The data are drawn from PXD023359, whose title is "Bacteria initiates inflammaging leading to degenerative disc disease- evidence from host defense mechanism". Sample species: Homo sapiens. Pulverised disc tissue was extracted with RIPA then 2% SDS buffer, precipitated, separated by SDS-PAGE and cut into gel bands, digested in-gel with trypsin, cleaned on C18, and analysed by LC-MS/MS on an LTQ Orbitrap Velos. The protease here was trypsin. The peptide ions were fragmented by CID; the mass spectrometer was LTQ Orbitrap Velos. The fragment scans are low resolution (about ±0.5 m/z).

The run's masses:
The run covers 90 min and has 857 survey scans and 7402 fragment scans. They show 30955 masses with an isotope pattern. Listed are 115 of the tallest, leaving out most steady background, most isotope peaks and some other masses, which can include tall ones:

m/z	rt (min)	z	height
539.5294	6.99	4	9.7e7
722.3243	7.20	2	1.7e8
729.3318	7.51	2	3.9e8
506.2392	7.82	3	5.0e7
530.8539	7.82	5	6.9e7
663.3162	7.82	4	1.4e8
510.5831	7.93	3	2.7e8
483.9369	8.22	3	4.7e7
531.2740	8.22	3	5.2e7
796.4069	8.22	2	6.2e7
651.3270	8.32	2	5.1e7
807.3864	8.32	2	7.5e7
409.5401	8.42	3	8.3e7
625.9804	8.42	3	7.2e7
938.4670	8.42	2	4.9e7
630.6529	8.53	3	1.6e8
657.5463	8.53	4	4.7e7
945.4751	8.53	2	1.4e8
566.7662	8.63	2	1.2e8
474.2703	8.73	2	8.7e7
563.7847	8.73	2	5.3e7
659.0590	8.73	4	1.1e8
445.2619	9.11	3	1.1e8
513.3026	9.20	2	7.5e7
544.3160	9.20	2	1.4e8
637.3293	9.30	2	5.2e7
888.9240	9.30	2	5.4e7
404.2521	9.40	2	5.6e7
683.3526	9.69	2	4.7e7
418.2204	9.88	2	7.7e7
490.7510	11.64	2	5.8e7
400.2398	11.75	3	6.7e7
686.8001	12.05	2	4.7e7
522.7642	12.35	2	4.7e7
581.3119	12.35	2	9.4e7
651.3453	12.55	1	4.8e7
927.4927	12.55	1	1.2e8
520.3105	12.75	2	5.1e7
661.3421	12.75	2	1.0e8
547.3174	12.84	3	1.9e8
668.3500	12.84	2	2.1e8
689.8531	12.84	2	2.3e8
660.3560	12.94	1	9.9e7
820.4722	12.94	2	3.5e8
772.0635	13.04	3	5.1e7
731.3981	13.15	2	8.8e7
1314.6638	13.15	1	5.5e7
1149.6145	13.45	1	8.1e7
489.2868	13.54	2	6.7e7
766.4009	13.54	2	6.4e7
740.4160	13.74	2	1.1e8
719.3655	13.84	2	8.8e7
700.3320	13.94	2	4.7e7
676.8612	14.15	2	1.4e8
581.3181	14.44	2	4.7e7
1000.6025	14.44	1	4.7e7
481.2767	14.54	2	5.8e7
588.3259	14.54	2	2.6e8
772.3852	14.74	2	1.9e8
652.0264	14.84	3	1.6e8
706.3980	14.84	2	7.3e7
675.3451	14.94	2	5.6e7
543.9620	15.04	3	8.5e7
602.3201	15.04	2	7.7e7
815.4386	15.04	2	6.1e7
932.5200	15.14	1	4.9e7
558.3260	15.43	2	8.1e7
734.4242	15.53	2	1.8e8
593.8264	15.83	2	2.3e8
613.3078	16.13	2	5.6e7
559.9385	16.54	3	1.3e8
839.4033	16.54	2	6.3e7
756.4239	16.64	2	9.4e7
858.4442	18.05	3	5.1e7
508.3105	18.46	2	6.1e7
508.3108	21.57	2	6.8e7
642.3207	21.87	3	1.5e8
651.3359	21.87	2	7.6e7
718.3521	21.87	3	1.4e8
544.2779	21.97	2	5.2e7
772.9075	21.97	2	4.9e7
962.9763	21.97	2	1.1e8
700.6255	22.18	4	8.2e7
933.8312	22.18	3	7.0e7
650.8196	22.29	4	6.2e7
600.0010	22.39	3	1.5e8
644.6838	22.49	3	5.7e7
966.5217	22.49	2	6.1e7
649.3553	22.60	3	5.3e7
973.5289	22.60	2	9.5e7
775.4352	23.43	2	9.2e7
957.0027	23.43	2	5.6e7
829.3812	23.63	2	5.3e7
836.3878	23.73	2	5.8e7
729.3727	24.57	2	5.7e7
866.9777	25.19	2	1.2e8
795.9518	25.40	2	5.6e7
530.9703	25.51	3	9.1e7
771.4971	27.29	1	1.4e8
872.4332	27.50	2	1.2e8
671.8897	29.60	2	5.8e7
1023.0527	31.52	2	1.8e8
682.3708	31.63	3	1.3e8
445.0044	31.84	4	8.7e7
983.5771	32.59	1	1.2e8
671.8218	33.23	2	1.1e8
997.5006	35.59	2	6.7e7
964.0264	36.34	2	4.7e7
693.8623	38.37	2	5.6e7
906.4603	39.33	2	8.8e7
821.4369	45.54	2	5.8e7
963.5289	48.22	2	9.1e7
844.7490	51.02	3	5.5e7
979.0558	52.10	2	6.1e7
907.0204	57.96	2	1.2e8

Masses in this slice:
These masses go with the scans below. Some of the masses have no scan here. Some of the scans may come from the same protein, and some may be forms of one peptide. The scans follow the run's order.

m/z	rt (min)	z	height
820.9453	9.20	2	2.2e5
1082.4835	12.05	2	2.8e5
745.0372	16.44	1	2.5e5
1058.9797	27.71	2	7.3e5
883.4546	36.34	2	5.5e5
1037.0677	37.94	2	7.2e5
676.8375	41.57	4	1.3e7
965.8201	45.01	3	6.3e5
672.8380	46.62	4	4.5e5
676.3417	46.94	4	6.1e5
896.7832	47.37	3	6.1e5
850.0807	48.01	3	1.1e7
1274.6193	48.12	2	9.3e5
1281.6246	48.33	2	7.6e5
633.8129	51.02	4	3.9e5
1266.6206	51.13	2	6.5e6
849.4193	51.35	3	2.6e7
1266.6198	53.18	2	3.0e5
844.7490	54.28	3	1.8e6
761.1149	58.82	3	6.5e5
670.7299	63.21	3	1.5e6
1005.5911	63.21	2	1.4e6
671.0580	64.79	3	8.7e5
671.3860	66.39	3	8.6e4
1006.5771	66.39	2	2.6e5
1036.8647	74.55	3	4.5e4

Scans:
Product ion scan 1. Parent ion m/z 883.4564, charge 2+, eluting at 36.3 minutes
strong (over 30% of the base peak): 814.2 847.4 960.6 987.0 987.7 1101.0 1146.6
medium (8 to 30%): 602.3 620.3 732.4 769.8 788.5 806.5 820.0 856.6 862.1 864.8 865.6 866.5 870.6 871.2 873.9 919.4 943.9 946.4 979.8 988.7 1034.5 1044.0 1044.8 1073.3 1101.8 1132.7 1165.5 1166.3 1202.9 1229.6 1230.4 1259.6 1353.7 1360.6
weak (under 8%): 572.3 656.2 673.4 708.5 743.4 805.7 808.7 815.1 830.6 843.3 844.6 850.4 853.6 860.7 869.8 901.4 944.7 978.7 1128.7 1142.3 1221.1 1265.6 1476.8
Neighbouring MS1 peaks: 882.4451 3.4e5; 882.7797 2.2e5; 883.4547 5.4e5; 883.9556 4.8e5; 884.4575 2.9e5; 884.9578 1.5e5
Leading candidate: YLETLWLDNTNLE(+14.02)K - fairly confident, 85%
From: Chondroadherin (CHAD, O15335)
Peaks accounted for: {"732.4": "y6", "847.4": "y7", "960.6": "y8", "1146.6": "y9", "1259.6": "y10", "1360.6": "y11", "620.3": "b5", "806.5": "b6", "919.4": "b7", "1034.5": "b8", "1476.8": "b12", "1128.7": "y9-H2O", "602.3": "b5-H2O", "788.5": "b6-H2O", "901.4": "b7-H2O"}

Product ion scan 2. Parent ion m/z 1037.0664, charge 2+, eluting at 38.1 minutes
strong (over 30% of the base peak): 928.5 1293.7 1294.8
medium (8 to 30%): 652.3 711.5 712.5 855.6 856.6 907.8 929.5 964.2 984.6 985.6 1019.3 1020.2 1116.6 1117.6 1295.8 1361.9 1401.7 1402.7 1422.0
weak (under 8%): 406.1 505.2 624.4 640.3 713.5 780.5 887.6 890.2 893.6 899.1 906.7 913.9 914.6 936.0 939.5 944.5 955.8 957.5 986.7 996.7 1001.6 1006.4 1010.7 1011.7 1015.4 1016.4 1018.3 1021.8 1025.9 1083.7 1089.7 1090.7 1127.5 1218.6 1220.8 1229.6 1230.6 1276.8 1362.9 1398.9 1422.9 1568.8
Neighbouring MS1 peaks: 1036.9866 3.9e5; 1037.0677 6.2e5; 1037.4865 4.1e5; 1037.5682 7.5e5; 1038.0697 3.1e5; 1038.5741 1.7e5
Leading candidate: VFDE(+14.02)FKPLVEE(+14.02)PQNLIK - leaning, 80%; alternatively VFD(+14.02)EFKPLVEE(+14.02)PQNLIK - doubtful, 5%
The fragments leave the site open.
From: Albumin (ALB, P02768)
Peaks accounted for, taking the likeliest candidate: {"712.5": "y6", "855.6": "y7", "984.6": "y8", "1083.7": "y9", "1293.7": "y11", "1422.0": "y12", "711.5": "y12^2+", "505.2": "b4", "652.3": "b5", "780.5": "b6", "1089.7": "b9", "1218.6": "b10", "1361.9": "b11", "907.8": "b15^2+", "964.2": "b16^2+", "1276.8": "y11-NH3", "1568.8": "b13-H2O", "624.4": "a5", "713.5": "y6 M+1", "985.6": "y8 M+1", "1090.7": "b9 M+1", "1294.8": "y11 M+1", "1362.9": "b11 M+1", "1422.9": "y12 M+1"}

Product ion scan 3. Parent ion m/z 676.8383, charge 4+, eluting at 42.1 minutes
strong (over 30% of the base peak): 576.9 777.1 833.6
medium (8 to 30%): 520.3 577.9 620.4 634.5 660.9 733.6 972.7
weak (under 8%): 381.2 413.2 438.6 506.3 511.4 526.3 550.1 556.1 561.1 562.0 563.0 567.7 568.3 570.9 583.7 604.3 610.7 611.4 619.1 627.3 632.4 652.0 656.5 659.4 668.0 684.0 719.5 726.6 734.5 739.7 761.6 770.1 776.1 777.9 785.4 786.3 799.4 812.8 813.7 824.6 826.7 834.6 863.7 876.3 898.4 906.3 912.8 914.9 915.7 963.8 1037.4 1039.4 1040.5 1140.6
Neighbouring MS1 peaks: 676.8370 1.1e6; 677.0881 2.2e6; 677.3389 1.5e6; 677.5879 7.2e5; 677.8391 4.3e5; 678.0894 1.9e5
Leading candidate: RM(+15.99)PC(+57.02)AEDYLSVVLNQLC(+71.04)VLHEK - leaning, 65%; alternatively RMP(+15.99)C(+57.02)AEDYLSVVLNQLC(+71.04)VLHEK - doubtful, 5%
The fragments leave the site open.
From: Albumin (ALB, P02768), if the peptide is right
Peaks accounted for, taking the likeliest candidate: {"413.2": "y3", "799.4": "y6", "634.5": "y10^2+", "684.0": "y11^2+", "733.6": "y12^2+", "777.1": "y13^2+", "833.6": "y14^2+", "972.7": "y16^2+", "561.1": "b4", "632.4": "b5", "876.3": "b7", "1039.4": "b8", "520.3": "b8^2+", "576.9": "b9^2+", "620.4": "b10^2+", "719.5": "b12^2+", "660.9": "b11-H2O^2+"}

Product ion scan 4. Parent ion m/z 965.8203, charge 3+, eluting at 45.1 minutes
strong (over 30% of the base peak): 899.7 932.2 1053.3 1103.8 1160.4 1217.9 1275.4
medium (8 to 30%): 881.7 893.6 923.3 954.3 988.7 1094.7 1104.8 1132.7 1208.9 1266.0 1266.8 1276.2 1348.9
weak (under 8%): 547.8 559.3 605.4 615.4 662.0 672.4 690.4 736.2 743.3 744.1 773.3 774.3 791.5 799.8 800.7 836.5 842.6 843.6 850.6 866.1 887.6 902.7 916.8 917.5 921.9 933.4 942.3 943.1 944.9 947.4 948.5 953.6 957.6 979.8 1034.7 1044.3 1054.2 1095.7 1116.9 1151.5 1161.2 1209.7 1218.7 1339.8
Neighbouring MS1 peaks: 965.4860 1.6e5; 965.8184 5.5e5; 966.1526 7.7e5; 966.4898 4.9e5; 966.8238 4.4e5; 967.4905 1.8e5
Leading candidate: AGAFDDLTELTYLYLDHN(+0.98)KVTELPR - fairly confident, 95%
From: Chondroadherin (CHAD, O15335)
Peaks accounted for: {"615.4": "y5", "842.6": "y7", "957.6": "y8", "1094.7": "y9", "881.7": "y14^2+", "932.2": "y15^2+", "988.7": "y16^2+", "1053.3": "y17^2+", "1103.8": "y18^2+", "1160.4": "y19^2+", "1217.9": "y20^2+", "1275.4": "y21^2+", "1348.9": "y22^2+", "899.7": "y22^3+", "690.4": "b7", "1208.9": "y20-H2O^2+", "1266.0": "y21-H2O^2+", "559.3": "b6-H2O", "672.4": "b7-H2O", "773.3": "b8-H2O", "923.3": "y23^3+ or y15-H2O^2+", "843.6": "y7 M+1", "1095.7": "y9 M+1"}

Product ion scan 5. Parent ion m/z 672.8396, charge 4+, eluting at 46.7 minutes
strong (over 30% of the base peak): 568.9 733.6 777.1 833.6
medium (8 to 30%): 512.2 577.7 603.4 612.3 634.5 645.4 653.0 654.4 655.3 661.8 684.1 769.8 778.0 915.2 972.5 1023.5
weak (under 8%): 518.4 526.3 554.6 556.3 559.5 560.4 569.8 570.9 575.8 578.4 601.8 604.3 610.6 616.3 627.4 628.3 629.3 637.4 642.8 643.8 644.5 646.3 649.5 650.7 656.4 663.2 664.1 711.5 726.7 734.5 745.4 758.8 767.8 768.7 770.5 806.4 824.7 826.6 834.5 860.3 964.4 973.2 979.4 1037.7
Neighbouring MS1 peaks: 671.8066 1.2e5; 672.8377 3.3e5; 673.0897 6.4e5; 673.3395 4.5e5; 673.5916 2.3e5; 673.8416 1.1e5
Leading candidate: RMPC(+57.02)AEDYLSVVLNQLC(+71.04)VLHEK - leaning, 70%
From: Albumin (ALB, P02768), if the peptide is right
Peaks accounted for: {"526.3": "y4", "634.5": "y10^2+", "684.1": "y11^2+", "733.6": "y12^2+", "777.1": "y13^2+", "833.6": "y14^2+", "915.2": "y15^2+", "972.5": "y16^2+", "616.3": "b5", "745.4": "b6", "512.2": "b8^2+", "568.9": "b9^2+", "612.3": "b10^2+", "661.8": "b11^2+", "653.0": "b11-H2O^2+"}

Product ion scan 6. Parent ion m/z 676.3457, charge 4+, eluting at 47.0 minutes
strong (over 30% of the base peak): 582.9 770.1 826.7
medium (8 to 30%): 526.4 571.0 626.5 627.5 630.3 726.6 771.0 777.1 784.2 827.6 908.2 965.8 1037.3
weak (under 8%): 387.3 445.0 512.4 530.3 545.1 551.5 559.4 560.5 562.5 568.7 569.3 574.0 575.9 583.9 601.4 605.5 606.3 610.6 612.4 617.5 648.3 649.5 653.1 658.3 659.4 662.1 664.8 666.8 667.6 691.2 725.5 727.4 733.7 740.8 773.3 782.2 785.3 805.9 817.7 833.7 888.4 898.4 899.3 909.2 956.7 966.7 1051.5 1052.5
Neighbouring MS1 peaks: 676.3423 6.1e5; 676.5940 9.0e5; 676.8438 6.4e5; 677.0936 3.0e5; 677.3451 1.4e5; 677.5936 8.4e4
Leading candidate: R(+14.02)MPC(+57.02)AE(+14.02)DYLSVVLNQLC(+57.02)VLHEK - leaning, 80%
From: Albumin (ALB, P02768), if the peptide is right
Peaks accounted for: {"898.4": "y7", "571.0": "y9^2+", "627.5": "y10^2+", "726.6": "y12^2+", "770.1": "y13^2+", "826.7": "y14^2+", "908.2": "y15^2+", "965.8": "y16^2+", "1037.3": "y17^2+", "630.3": "b5", "773.3": "b6", "888.4": "b7", "1051.5": "b8", "582.9": "b9^2+", "626.5": "b10^2+", "526.4": "y4 or b8^2+", "1052.5": "b8 M+1"}

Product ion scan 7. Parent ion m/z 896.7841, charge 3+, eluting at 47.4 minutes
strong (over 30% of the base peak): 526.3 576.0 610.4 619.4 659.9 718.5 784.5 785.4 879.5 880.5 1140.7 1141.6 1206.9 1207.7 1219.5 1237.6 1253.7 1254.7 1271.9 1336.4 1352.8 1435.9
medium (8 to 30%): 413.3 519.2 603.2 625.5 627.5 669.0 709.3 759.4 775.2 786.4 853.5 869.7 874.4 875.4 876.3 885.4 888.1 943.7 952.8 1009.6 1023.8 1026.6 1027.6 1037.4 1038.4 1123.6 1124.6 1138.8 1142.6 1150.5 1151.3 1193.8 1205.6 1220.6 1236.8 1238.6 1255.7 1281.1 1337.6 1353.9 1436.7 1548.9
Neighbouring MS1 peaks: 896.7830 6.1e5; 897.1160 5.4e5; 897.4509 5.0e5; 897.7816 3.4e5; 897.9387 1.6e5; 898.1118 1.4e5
Leading candidate: RMPC(+57.02)AE(+14.02)DYLSVVLNQLC(+57.02)VLHEK - tentative, 50%; alternatively R(+14.02)MPC(+57.02)AEDYLSVVLNQLC(+57.02)VLHEK - doubtful, 30%; alternatively RMPC(+57.02)AED(+14.02)YLSVVLNQLC(+57.02)VLHEK - doubtful, 5%
The fragments leave the site open.
From: Albumin (ALB, P02768)
Peaks accounted for, taking the likeliest candidate: {"413.3": "y3", "526.3": "y4", "625.5": "y5", "785.4": "y6", "1026.6": "y8", "1140.7": "y9", "1253.7": "y10", "627.5": "y10^2+", "1352.8": "y11", "759.4": "b6", "874.4": "b7", "519.2": "b8^2+", "1150.5": "b9", "576.0": "b9^2+", "1237.6": "b10", "619.4": "b10^2+", "669.0": "b11^2+", "1435.9": "b12", "718.5": "b12^2+", "1548.9": "b13", "775.2": "b13^2+", "952.8": "b16^2+", "1138.8": "b19^2+", "1206.9": "b20^2+", "1271.9": "b21^2+", "880.5": "y7-H2O", "1123.6": "y9-NH3", "1236.8": "y10-NH3", "659.9": "b11-H2O^2+", "709.3": "b12-H2O^2+", "943.7": "b16-H2O^2+", "1023.8": "b17-H2O^2+", "1009.6": "y8-NH3 or a8", "1037.4": "b8 or y17^2+", "786.4": "y6 M+1", "1027.6": "y8 M+1", "1124.6": "y9-NH3 M+1", "1141.6": "y9 M+1", "1151.3": "b9 M+1", "1238.6": "b10 M+1", "1254.7": "y10 M+1", "1353.9": "y11 M+1", "1436.7": "b12 M+1"}

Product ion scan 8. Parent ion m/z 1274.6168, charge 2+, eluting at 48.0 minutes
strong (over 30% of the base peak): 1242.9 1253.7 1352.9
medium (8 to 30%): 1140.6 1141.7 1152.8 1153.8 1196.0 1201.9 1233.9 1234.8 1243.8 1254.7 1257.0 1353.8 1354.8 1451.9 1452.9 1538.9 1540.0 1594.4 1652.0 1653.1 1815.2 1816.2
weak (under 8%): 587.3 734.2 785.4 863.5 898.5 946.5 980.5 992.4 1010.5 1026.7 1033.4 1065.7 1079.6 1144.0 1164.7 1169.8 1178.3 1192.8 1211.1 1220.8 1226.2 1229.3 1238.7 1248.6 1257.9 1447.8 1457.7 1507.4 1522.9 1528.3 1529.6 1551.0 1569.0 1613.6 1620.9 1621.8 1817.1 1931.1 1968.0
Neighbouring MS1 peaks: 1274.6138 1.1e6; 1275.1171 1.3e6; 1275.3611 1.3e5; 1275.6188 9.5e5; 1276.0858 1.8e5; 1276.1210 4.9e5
Leading candidate: M(+15.99)PC(+71.04)AEDYLSVVLNQLC(+57.02)VLHEK - leaning, 65%
From: Albumin (ALB, P02768), if the peptide is right
Peaks accounted for: {"785.4": "y6", "898.5": "y7", "1026.7": "y8", "1140.6": "y9", "1253.7": "y10", "1352.9": "y11", "1451.9": "y12", "1538.9": "y13", "1652.0": "y14", "1815.2": "y15", "1065.7": "y18^2+", "1152.8": "y19^2+", "734.2": "b6", "1010.5": "b8", "1522.9": "b13", "992.4": "b8-H2O", "1079.6": "b9-H2O", "1141.7": "y9 M+1", "1254.7": "y10 M+1", "1353.8": "y11 M+1", "1452.9": "y12 M+1", "1540.0": "y13 M+1", "1653.1": "y14 M+1", "1816.2": "y15 M+1"}

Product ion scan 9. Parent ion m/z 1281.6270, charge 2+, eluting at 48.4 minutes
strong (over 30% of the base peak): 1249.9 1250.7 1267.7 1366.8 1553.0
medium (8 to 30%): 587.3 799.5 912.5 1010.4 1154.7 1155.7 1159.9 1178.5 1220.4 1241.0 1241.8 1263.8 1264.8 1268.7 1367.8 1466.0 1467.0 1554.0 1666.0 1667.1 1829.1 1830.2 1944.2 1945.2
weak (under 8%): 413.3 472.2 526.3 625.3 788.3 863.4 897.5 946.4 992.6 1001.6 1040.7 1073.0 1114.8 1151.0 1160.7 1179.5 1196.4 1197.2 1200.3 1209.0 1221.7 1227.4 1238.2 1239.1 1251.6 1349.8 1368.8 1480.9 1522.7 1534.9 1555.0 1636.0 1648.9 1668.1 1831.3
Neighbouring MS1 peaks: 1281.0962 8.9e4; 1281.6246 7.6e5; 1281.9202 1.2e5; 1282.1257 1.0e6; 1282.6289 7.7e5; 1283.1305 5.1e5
Leading candidate: not identified

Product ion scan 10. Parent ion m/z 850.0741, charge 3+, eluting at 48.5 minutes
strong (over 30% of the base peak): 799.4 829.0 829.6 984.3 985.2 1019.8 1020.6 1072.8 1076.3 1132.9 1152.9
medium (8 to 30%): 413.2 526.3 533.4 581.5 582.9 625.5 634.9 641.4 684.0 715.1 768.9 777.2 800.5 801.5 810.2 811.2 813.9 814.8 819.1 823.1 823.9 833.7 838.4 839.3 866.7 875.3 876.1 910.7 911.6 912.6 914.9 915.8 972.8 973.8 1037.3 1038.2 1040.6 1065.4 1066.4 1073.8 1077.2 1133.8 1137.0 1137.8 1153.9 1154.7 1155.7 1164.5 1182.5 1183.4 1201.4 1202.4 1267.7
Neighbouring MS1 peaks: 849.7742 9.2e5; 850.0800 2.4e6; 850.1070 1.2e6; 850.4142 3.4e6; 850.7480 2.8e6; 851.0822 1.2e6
Leading candidate: M(+15.99)PC(+57.02)AEDYLSVVLNQLC(+71.04)VLHEK - tentative, 60%; alternatively MP(+15.99)C(+57.02)AEDYLSVVLNQLC(+71.04)VLHEK - doubtful, 10%
The fragments leave the site open.
From: Albumin (ALB, P02768), if the peptide is right
Peaks accounted for, taking the likeliest candidate: {"413.2": "y3", "526.3": "y4", "799.4": "y6", "912.6": "y7", "1040.6": "y8", "1267.7": "y10", "684.0": "y11^2+", "777.2": "y13^2+", "833.7": "y14^2+", "914.9": "y15^2+", "972.8": "y16^2+", "1037.3": "y17^2+", "1072.8": "y18^2+", "1152.9": "y19^2+", "1182.5": "b10", "641.4": "b11^2+", "819.1": "b14^2+", "1137.0": "b19^2+", "1065.4": "b9-H2O", "625.5": "y5 or y10-H2O^2+", "1201.4": "y20^2+ or b20^2+", "800.5": "y6 M+1", "1066.4": "b9-H2O M+1", "1183.4": "b10 M+1"}

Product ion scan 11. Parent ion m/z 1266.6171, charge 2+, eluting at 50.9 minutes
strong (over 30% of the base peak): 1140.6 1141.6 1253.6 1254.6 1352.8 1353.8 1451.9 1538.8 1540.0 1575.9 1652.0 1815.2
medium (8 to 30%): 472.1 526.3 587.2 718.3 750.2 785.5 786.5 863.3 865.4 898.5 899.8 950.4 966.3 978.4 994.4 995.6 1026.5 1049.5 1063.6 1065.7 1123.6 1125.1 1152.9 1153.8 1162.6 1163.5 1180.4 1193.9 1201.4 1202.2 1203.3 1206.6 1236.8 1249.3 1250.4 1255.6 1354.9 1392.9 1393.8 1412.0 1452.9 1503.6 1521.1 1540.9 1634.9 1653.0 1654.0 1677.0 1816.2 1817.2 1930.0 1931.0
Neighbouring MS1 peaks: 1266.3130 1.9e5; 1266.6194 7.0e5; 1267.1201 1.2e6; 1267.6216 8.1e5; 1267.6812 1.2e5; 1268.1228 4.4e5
Leading candidate: MPC(+71.04)AEDYLSVVLNQLC(+57.02)VLHEK - leaning, 70%
From: Albumin (ALB, P02768), if the peptide is right
Peaks accounted for: {"526.3": "y4", "785.5": "y6", "898.5": "y7", "1026.5": "y8", "1140.6": "y9", "1253.6": "y10", "1352.8": "y11", "1451.9": "y12", "1538.8": "y13", "1652.0": "y14", "1815.2": "y15", "1930.0": "y16", "1065.7": "y18^2+", "1152.9": "y19^2+", "1201.4": "y20^2+", "718.3": "b6", "994.4": "b8", "1180.4": "b10", "1123.6": "y9-NH3", "863.3": "b7-H2O", "1162.6": "b10-H2O", "1634.9": "b14 or y14-NH3", "786.5": "y6 M+1", "995.6": "b8 M+1", "1141.6": "y9 M+1", "1163.5": "b10-H2O M+1", "1254.6": "y10 M+1", "1353.8": "y11 M+1", "1452.9": "y12 M+1", "1540.0": "y13 M+1", "1653.0": "y14 M+1", "1816.2": "y15 M+1"}

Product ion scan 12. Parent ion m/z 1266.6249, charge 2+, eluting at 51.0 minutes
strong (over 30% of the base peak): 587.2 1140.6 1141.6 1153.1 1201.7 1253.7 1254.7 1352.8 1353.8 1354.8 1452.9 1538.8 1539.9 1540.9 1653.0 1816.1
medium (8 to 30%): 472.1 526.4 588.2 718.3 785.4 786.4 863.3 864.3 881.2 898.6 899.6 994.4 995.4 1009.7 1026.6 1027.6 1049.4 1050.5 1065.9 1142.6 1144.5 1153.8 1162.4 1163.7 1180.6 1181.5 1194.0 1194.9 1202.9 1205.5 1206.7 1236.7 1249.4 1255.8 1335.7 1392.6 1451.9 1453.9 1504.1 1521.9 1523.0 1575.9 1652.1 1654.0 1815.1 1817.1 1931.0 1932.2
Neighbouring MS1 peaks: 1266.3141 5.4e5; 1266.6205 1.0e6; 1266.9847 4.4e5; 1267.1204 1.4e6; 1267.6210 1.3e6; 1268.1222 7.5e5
Leading candidate: MPC(+71.04)AEDYLSVVLNQLC(+57.02)VLHEK - leaning, 70%
From: Albumin (ALB, P02768), if the peptide is right
Peaks accounted for: {"526.4": "y4", "785.4": "y6", "898.6": "y7", "1026.6": "y8", "1140.6": "y9", "1253.7": "y10", "1352.8": "y11", "1451.9": "y12", "1538.8": "y13", "1652.1": "y14", "1815.1": "y15", "1153.1": "y19^2+", "718.3": "b6", "881.2": "b7", "994.4": "b8", "1180.6": "b10", "1392.6": "b12", "1236.7": "y10-NH3", "1521.9": "y13-NH3", "863.3": "b7-H2O", "864.3": "b7-H2O M+1", "995.4": "b8 M+1", "1141.6": "y9 M+1", "1181.5": "b10 M+1", "1254.7": "y10 M+1", "1523.0": "y13-NH3 M+1", "1653.0": "y14 M+1"}

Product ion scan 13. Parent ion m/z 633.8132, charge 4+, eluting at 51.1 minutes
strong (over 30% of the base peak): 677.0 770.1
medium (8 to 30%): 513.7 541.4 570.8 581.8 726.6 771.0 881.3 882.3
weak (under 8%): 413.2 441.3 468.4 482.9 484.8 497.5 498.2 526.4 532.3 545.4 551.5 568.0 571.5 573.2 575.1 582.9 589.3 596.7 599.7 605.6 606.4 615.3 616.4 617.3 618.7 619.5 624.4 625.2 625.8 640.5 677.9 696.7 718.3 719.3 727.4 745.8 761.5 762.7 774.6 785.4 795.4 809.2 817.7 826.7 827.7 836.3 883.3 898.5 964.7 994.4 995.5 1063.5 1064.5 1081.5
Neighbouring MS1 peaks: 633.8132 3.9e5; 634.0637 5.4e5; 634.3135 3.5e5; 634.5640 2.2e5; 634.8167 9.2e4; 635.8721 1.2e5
Leading candidate: MPC(+71.04)AEDYLSVVLNQLC(+57.02)VLHEK - leaning, 65%
From: Albumin (ALB, P02768), if the peptide is right
Peaks accounted for: {"413.2": "y3", "785.4": "y6", "898.5": "y7", "570.8": "y9^2+", "677.0": "y11^2+", "726.6": "y12^2+", "770.1": "y13^2+", "718.3": "b6", "881.3": "b7", "994.4": "b8", "541.4": "b9^2+", "1063.5": "b9-H2O", "581.8": "b10-H2O^2+", "513.7": "y8^2+ or y13^3+", "719.3": "b6 M+1", "882.3": "b7 M+1", "995.5": "b8 M+1", "1064.5": "b9-H2O M+1"}

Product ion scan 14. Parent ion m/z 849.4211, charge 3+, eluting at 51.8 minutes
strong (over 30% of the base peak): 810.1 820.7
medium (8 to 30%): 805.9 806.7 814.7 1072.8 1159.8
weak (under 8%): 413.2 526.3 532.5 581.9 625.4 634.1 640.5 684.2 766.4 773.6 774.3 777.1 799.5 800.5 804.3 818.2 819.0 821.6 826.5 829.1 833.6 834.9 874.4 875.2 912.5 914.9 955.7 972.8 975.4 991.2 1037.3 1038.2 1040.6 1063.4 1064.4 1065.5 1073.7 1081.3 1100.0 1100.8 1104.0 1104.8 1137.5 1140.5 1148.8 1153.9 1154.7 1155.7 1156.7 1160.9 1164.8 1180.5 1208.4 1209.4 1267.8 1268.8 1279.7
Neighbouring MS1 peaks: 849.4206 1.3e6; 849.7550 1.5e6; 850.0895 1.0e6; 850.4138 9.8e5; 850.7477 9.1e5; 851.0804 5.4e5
Leading candidate: no reliable match

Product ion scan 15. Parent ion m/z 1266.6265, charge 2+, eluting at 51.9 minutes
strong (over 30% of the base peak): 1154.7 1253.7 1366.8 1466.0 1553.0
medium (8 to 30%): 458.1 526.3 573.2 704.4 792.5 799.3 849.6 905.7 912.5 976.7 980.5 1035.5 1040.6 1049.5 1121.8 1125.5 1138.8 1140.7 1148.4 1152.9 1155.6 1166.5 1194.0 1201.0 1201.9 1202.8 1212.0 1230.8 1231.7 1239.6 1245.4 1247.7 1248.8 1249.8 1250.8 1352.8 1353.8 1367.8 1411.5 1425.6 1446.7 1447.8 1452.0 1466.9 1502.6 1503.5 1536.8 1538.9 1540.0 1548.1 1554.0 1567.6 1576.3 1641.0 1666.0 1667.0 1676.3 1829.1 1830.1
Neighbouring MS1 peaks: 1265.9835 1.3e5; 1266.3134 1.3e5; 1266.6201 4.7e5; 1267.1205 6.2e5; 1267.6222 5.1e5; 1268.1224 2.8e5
Leading candidate: MPC(+57.02)AEDYLSVVLNQLC(+71.04)VLHEK - leaning, 70%
From: Albumin (ALB, P02768), if the peptide is right
Peaks accounted for: {"526.3": "y4", "912.5": "y7", "1040.6": "y8", "1154.7": "y9", "1366.8": "y11", "1466.0": "y12", "1553.0": "y13", "1666.0": "y14", "1829.1": "y15", "1152.9": "y19^2+", "704.4": "b6", "980.5": "b8", "1166.5": "b10", "1049.5": "b9-H2O", "1247.7": "b11-H2O", "1155.6": "y9 M+1", "1367.8": "y11 M+1", "1466.9": "y12 M+1", "1554.0": "y13 M+1", "1667.0": "y14 M+1", "1830.1": "y15 M+1"}

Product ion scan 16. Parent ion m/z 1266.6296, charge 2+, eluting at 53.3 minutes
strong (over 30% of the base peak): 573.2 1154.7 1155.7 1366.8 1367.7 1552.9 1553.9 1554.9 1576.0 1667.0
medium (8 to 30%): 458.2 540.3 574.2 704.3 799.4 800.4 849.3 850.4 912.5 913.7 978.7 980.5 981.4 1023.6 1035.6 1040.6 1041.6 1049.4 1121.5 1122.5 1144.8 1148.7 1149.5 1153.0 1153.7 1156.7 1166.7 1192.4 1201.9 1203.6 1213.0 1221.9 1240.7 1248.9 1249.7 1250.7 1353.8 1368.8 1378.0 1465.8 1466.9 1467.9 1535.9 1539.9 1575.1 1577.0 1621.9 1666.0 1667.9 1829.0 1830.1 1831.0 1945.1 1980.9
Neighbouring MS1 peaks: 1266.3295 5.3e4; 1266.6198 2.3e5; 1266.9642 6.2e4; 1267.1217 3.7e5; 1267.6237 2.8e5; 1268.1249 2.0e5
Leading candidate: MPC(+57.02)AEDYLSVVLNQLC(+57.02)VLHE(+14.02)K - fairly confident, 85%
From: Albumin (ALB, P02768)
Peaks accounted for: {"540.3": "y4", "799.4": "y6", "912.5": "y7", "1040.6": "y8", "1154.7": "y9", "1366.8": "y11", "1465.8": "y12", "1552.9": "y13", "1666.0": "y14", "1829.0": "y15", "704.3": "b6", "980.5": "b8", "1023.6": "y8-NH3", "1249.7": "y10-H2O", "849.3": "b7-H2O", "1049.4": "b9-H2O", "800.4": "y6 M+1", "850.4": "b7-H2O M+1", "981.4": "b8 M+1", "1041.6": "y8 M+1", "1155.7": "y9 M+1", "1466.9": "y12 M+1"}

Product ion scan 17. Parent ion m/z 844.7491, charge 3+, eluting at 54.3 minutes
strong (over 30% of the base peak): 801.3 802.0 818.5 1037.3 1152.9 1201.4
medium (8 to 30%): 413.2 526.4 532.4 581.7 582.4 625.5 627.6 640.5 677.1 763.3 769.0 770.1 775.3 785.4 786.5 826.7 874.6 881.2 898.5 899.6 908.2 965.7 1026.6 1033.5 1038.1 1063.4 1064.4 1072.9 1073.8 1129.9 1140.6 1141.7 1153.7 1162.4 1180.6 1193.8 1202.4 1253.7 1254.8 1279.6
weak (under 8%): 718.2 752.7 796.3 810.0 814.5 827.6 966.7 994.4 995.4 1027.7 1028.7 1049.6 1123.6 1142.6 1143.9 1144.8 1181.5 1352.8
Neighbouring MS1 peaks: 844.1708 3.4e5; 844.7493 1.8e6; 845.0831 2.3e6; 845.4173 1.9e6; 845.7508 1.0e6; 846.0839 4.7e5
Leading candidate: MPC(+57.02)AE(+14.02)DYLSVVLNQLC(+57.02)VLHEK - leaning, 80%; alternatively MPC(+57.02)AED(+14.02)YLSVVLNQLC(+57.02)VLHEK - doubtful, 5%
The fragments leave the site open.
From: Albumin (ALB, P02768)
Peaks accounted for, taking the likeliest candidate: {"413.2": "y3", "526.4": "y4", "625.5": "y5", "785.4": "y6", "898.5": "y7", "1026.6": "y8", "1140.6": "y9", "1253.7": "y10", "627.6": "y10^2+", "1352.8": "y11", "677.1": "y11^2+", "826.7": "y14^2+", "908.2": "y15^2+", "965.7": "y16^2+", "1037.3": "y17^2+", "1072.9": "y18^2+", "1152.9": "y19^2+", "769.0": "y19^3+", "1201.4": "y20^2+", "801.3": "y20^3+", "718.2": "b6", "994.4": "b8", "1180.6": "b10", "1279.6": "b11", "640.5": "b11^2+", "874.6": "b15^2+", "1193.8": "b20^2+", "1123.6": "y9-NH3", "786.5": "y6 M+1", "899.6": "y7 M+1", "1027.7": "y8 M+1", "1141.7": "y9 M+1", "1181.5": "b10 M+1", "1254.8": "y10 M+1"}

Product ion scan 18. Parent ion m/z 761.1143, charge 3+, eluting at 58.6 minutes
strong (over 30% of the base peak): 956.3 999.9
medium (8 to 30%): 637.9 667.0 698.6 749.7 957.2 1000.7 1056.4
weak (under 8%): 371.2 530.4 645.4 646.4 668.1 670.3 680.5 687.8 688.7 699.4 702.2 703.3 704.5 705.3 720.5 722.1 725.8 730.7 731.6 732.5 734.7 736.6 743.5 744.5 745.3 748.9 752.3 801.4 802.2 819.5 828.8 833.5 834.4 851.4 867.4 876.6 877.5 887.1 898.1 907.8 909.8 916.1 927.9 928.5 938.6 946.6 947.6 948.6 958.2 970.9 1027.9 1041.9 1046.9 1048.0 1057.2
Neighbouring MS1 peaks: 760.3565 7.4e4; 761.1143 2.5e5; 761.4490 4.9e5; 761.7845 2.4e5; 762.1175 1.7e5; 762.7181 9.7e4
Leading candidate: GLLSPLVN(+0.98)LFILQLNN(+0.98)NKIR - doubtful, 25%; alternatively GLLSPLVNLFILQLN(+0.98)N(+0.98)NKIR - doubtful, 25%; alternatively GLLSPLVNLFILQ(+0.98)LNN(+0.98)NKIR - doubtful, 15%; alternatively GLLSPLVN(+0.98)LFILQLN(+0.98)NNKIR - doubtful, 5%
The fragments leave the site open.
From: Chondroadherin (CHAD, O15335), if the peptide is right
Peaks accounted for, taking the likeliest candidate: {"530.4": "y4", "645.4": "y5", "801.4": "y13^2+", "956.3": "y16^2+", "637.9": "y16^3+", "999.9": "y17^2+", "667.0": "y17^3+", "1056.4": "y18^2+", "371.2": "b4", "680.5": "b7", "698.6": "y18-H2O^3+"}

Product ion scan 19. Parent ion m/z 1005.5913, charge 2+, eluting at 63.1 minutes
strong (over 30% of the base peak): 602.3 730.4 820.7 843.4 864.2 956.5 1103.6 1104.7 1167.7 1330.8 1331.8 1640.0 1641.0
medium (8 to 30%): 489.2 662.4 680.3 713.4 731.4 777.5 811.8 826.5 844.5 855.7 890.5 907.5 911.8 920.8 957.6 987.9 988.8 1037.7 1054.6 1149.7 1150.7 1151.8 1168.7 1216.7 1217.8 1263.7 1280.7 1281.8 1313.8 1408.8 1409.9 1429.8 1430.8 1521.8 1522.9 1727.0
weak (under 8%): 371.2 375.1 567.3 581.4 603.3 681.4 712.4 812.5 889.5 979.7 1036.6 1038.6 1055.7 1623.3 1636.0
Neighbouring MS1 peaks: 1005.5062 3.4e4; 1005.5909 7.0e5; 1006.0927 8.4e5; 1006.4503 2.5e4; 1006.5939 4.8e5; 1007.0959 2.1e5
Leading candidate: GLLSPLVNLFILQLNNNK - confident, 99%
From: Chondroadherin (CHAD, O15335)
Peaks accounted for: {"375.1": "y3", "489.2": "y4", "602.3": "y5", "730.4": "y6", "843.4": "y7", "956.5": "y8", "1103.6": "y9", "1216.7": "y10", "1330.8": "y11", "1429.8": "y12", "1640.0": "y14", "820.7": "y14^2+", "1727.0": "y15", "864.2": "y15^2+", "920.8": "y16^2+", "371.2": "b4", "581.4": "b6", "680.3": "b7", "907.5": "b9", "1054.6": "b10", "1167.7": "b11", "1280.7": "b12", "1408.8": "b13", "1521.8": "b14", "1636.0": "b15", "712.4": "y6-H2O", "713.4": "y6-NH3", "826.5": "y7-NH3", "1313.8": "y11-NH3", "662.4": "b7-H2O", "777.5": "b8-NH3", "889.5": "b9-H2O", "890.5": "b9-NH3", "1036.6": "b10-H2O", "1037.7": "b10-NH3", "1149.7": "b11-H2O", "1150.7": "b11-NH3", "1263.7": "b12-NH3", "603.3": "y5 M+1", "681.4": "b7 M+1", "731.4": "y6 M+1", "844.5": "y7 M+1", "957.6": "y8 M+1", "1038.6": "b10-NH3 M+1", "1055.7": "b10 M+1", "1104.7": "y9 M+1", "1151.8": "b11-NH3 M+1", "1168.7": "b11 M+1", "1217.8": "y10 M+1", "1281.8": "b12 M+1", "1331.8": "y11 M+1", "1409.9": "b13 M+1", "1430.8": "y12 M+1", "1522.9": "b14 M+1", "1641.0": "y14 M+1"}

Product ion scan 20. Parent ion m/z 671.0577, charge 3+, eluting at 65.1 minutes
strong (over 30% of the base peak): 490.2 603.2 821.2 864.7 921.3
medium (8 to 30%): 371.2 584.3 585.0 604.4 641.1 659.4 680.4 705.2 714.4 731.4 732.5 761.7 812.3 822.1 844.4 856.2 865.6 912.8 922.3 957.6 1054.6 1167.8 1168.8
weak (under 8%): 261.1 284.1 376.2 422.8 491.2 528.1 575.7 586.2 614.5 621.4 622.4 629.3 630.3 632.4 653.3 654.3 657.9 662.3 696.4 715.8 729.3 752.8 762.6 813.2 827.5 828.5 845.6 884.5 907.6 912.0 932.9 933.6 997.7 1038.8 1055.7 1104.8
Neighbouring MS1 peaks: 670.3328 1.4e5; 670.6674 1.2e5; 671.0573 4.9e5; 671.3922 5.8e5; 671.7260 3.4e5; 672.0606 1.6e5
Relative to scan 19, the neutral mass is about 0.98 Da heavier. The peaks in common include that scan's b4, b7, b9, b10 and b11.
Leading candidate: GLLSPLVNLFILQLNN(+0.98)NK - tentative, 60%; alternatively GLLSPLVNLFILQLNNN(+0.98)K - doubtful, 25%; alternatively GLLSPLVNLFILQLN(+0.98)NNK - doubtful, 15%
The fragments leave the site open.
From: Chondroadherin (CHAD, O15335)
Peaks accounted for, taking the likeliest candidate: {"261.1": "y2", "376.2": "y3", "490.2": "y4", "603.2": "y5", "731.4": "y6", "844.4": "y7", "422.8": "y7^2+", "957.6": "y8", "715.8": "y12^2+", "821.2": "y14^2+", "864.7": "y15^2+", "921.3": "y16^2+", "284.1": "b3", "371.2": "b4", "680.4": "b7", "907.6": "b9", "1054.6": "b10", "1167.8": "b11", "584.3": "b11^2+", "641.1": "b12^2+", "705.2": "b13^2+", "761.7": "b14^2+", "714.4": "y6-NH3", "827.5": "y7-NH3", "491.2": "y4 M+1", "604.4": "y5 M+1", "732.5": "y6 M+1", "845.6": "y7 M+1", "1055.7": "b10 M+1", "1168.8": "b11 M+1"}

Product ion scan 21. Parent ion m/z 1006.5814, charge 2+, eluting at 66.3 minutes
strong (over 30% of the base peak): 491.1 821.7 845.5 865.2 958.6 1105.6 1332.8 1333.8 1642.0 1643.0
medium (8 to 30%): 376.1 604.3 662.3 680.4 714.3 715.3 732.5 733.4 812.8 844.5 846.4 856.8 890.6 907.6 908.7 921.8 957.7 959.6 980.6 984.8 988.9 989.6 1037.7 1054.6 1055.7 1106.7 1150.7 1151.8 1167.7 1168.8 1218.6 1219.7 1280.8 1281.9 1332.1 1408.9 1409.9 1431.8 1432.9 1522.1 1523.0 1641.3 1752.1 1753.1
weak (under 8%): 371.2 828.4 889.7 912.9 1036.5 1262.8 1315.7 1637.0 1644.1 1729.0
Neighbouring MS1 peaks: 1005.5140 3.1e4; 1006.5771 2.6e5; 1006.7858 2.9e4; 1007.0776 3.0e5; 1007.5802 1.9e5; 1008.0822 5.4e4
Relative to scan 19, this peptide measures about 1.98 Da heavier. Shared peaks include that scan's b4, b7, b9, b10, b11, b12, b13 and b14.
Leading candidate: GLLSPLVNLFILQLN(+0.98)N(+0.98)NK - leaning, 75%; alternatively GLLSPLVNLFILQLN(+0.98)NN(+0.98)K - doubtful, 20%
The fragments leave the site open.
From: Chondroadherin (CHAD, O15335)
Peaks accounted for, taking the likeliest candidate: {"376.1": "y3", "491.1": "y4", "604.3": "y5", "732.5": "y6", "845.5": "y7", "958.6": "y8", "1105.6": "y9", "1218.6": "y10", "1332.8": "y11", "1431.8": "y12", "1642.0": "y14", "821.7": "y14^2+", "1729.0": "y15", "865.2": "y15^2+", "921.8": "y16^2+", "371.2": "b4", "680.4": "b7", "907.6": "b9", "1054.6": "b10", "1167.7": "b11", "1280.8": "b12", "1408.9": "b13", "1522.1": "b14", "1637.0": "b15", "1752.1": "b16", "714.3": "y6-H2O", "715.3": "y6-NH3", "828.4": "y7-NH3", "1315.7": "y11-NH3", "889.7": "b9-H2O", "890.6": "b9-NH3", "1036.5": "b10-H2O", "1037.7": "b10-NH3", "1150.7": "b11-NH3", "1262.8": "b12-H2O", "733.4": "y6 M+1", "846.4": "y7 M+1", "908.7": "b9 M+1", "959.6": "y8 M+1", "1055.7": "b10 M+1", "1106.7": "y9 M+1", "1151.8": "b11-NH3 M+1", "1168.8": "b11 M+1", "1219.7": "y10 M+1", "1281.9": "b12 M+1", "1333.8": "y11 M+1", "1409.9": "b13 M+1", "1432.9": "y12 M+1", "1523.0": "b14 M+1", "1643.0": "y14 M+1", "1753.1": "b16 M+1"}

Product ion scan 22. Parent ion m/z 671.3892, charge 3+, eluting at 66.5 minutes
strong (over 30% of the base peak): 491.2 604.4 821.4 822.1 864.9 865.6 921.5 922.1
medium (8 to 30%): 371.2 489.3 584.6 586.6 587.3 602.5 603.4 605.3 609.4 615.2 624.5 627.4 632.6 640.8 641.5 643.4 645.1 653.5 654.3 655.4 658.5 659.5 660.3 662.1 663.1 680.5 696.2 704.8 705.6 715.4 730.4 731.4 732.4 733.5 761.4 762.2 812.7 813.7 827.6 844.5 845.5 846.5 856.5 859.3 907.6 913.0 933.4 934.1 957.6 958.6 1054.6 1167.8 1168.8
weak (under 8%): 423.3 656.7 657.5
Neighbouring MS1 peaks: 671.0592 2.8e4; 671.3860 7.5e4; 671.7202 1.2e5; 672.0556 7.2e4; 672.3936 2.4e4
Leading candidate: GLLSPLVNLFILQLN(+0.98)NN(+0.98)K - doubtful, 35%; alternatively GLLSPLVNLFILQLNN(+0.98)N(+0.98)K - doubtful, 35%; alternatively GLLSPLVNLFILQLN(+0.98)N(+0.98)NK - doubtful, 25%
The fragments leave the site open.
From: Chondroadherin (CHAD, O15335)
Peaks accounted for, taking the likeliest candidate: {"491.2": "y4", "604.4": "y5", "732.4": "y6", "845.5": "y7", "423.3": "y7^2+", "958.6": "y8", "821.4": "y14^2+", "864.9": "y15^2+", "921.5": "y16^2+", "371.2": "b4", "680.5": "b7", "907.6": "b9", "1054.6": "b10", "1167.8": "b11", "584.6": "b11^2+", "587.3": "y5-NH3", "605.3": "y5 M+1", "733.5": "y6 M+1", "846.5": "y7 M+1", "1168.8": "b11 M+1"}

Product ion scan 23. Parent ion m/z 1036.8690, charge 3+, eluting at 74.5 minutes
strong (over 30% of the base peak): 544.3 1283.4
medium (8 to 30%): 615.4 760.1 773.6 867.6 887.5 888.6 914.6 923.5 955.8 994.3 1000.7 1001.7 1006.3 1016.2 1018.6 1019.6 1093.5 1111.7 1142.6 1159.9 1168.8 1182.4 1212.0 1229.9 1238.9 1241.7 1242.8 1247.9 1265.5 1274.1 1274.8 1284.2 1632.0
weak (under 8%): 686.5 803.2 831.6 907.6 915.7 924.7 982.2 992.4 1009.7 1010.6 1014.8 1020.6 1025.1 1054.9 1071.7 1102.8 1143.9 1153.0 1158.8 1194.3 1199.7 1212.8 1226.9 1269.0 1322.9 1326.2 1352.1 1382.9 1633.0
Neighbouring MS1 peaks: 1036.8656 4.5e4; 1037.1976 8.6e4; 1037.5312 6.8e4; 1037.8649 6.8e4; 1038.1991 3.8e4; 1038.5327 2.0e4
Leading candidate: KMEFITSLLDALTTDMVQAINSAAPTGGGR - fairly confident, 90%
From: SPARC-related modular calcium-binding protein 1 (SMOC1, Q9H4F8)
Peaks accounted for: {"544.3": "y6", "615.4": "y7", "686.5": "y8", "887.5": "y10", "1000.7": "y11", "1071.7": "y12", "1199.7": "y13", "955.8": "b17^2+", "1019.6": "b18^2+", "1111.7": "b20^2+", "1168.8": "b21^2+", "1212.0": "b22^2+", "1247.9": "b23^2+", "1283.4": "b24^2+", "831.6": "b15-H2O^2+", "1010.6": "b18-H2O^2+", "1102.8": "b20-H2O^2+", "1238.9": "b23-H2O^2+", "1322.9": "b25-H2O^2+", "888.6": "y10 M+1", "1001.7": "y11 M+1"}

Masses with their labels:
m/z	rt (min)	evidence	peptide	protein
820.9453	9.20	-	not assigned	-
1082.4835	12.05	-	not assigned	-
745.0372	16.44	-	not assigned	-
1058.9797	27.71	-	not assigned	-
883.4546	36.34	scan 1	YLETLWLDNTNLE(+14.02)K	CHAD
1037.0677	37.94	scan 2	VFDE(+14.02)FKPLVEE(+14.02)PQNLIK (site uncertain)	ALB
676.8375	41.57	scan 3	RM(+15.99)PC(+57.02)AEDYLSVVLNQLC(+71.04)VLHEK (uncertain)	ALB, if the peptide is right
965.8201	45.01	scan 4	AGAFDDLTELTYLYLDHN(+0.98)KVTELPR	CHAD
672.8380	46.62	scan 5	RMPC(+57.02)AEDYLSVVLNQLC(+71.04)VLHEK (uncertain)	ALB, if the peptide is right
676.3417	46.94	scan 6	R(+14.02)MPC(+57.02)AE(+14.02)DYLSVVLNQLC(+57.02)VLHEK (uncertain)	ALB, if the peptide is right
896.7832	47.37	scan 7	RMPC(+57.02)AE(+14.02)DYLSVVLNQLC(+57.02)VLHEK (site uncertain)	ALB
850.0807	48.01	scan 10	M(+15.99)PC(+57.02)AEDYLSVVLNQLC(+71.04)VLHEK (uncertain)	ALB, if the peptide is right
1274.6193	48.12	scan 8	M(+15.99)PC(+71.04)AEDYLSVVLNQLC(+57.02)VLHEK (uncertain)	ALB, if the peptide is right
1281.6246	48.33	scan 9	not assigned	-
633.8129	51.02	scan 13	MPC(+71.04)AEDYLSVVLNQLC(+57.02)VLHEK (uncertain)	ALB, if the peptide is right
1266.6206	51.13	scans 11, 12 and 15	MPC(+71.04)AEDYLSVVLNQLC(+57.02)VLHEK (uncertain)	ALB, if the peptide is right
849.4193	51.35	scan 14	not assigned	-
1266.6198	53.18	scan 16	MPC(+57.02)AEDYLSVVLNQLC(+57.02)VLHE(+14.02)K	ALB
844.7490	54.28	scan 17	MPC(+57.02)AE(+14.02)DYLSVVLNQLC(+57.02)VLHEK (site uncertain)	ALB
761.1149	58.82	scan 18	GLLSPLVN(+0.98)LFILQLNN(+0.98)NKIR (only a guess)	CHAD, if the peptide is right
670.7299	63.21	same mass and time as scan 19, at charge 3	GLLSPLVNLFILQLNNNK	CHAD
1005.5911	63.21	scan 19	GLLSPLVNLFILQLNNNK	CHAD
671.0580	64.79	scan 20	GLLSPLVNLFILQLNN(+0.98)NK (site uncertain)	CHAD
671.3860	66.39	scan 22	GLLSPLVNLFILQLN(+0.98)NN(+0.98)K (site uncertain)	CHAD
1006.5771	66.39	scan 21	GLLSPLVNLFILQLN(+0.98)N(+0.98)NK (site uncertain)	CHAD
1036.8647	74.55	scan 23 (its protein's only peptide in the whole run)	KMEFITSLLDALTTDMVQAINSAAPTGGGR	SMOC1 (rests on one peptide)

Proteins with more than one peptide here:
- Scans 1, 4, 19, 20, 21 and 22: 3 peptides of Chondroadherin (CHAD, O15335). These scans cover residues 116-158 and 245-258 of its 359 residues. Scan 18 may belong here too.
- Scans 2, 7, 16 and 17: 3 peptides of Albumin (ALB, P02768). These scans cover residues 397-413 and 469-490 of its 609 residues. Scans 3, 5, 6, 8, 10, 11, 12, 13 and 15 may belong here too.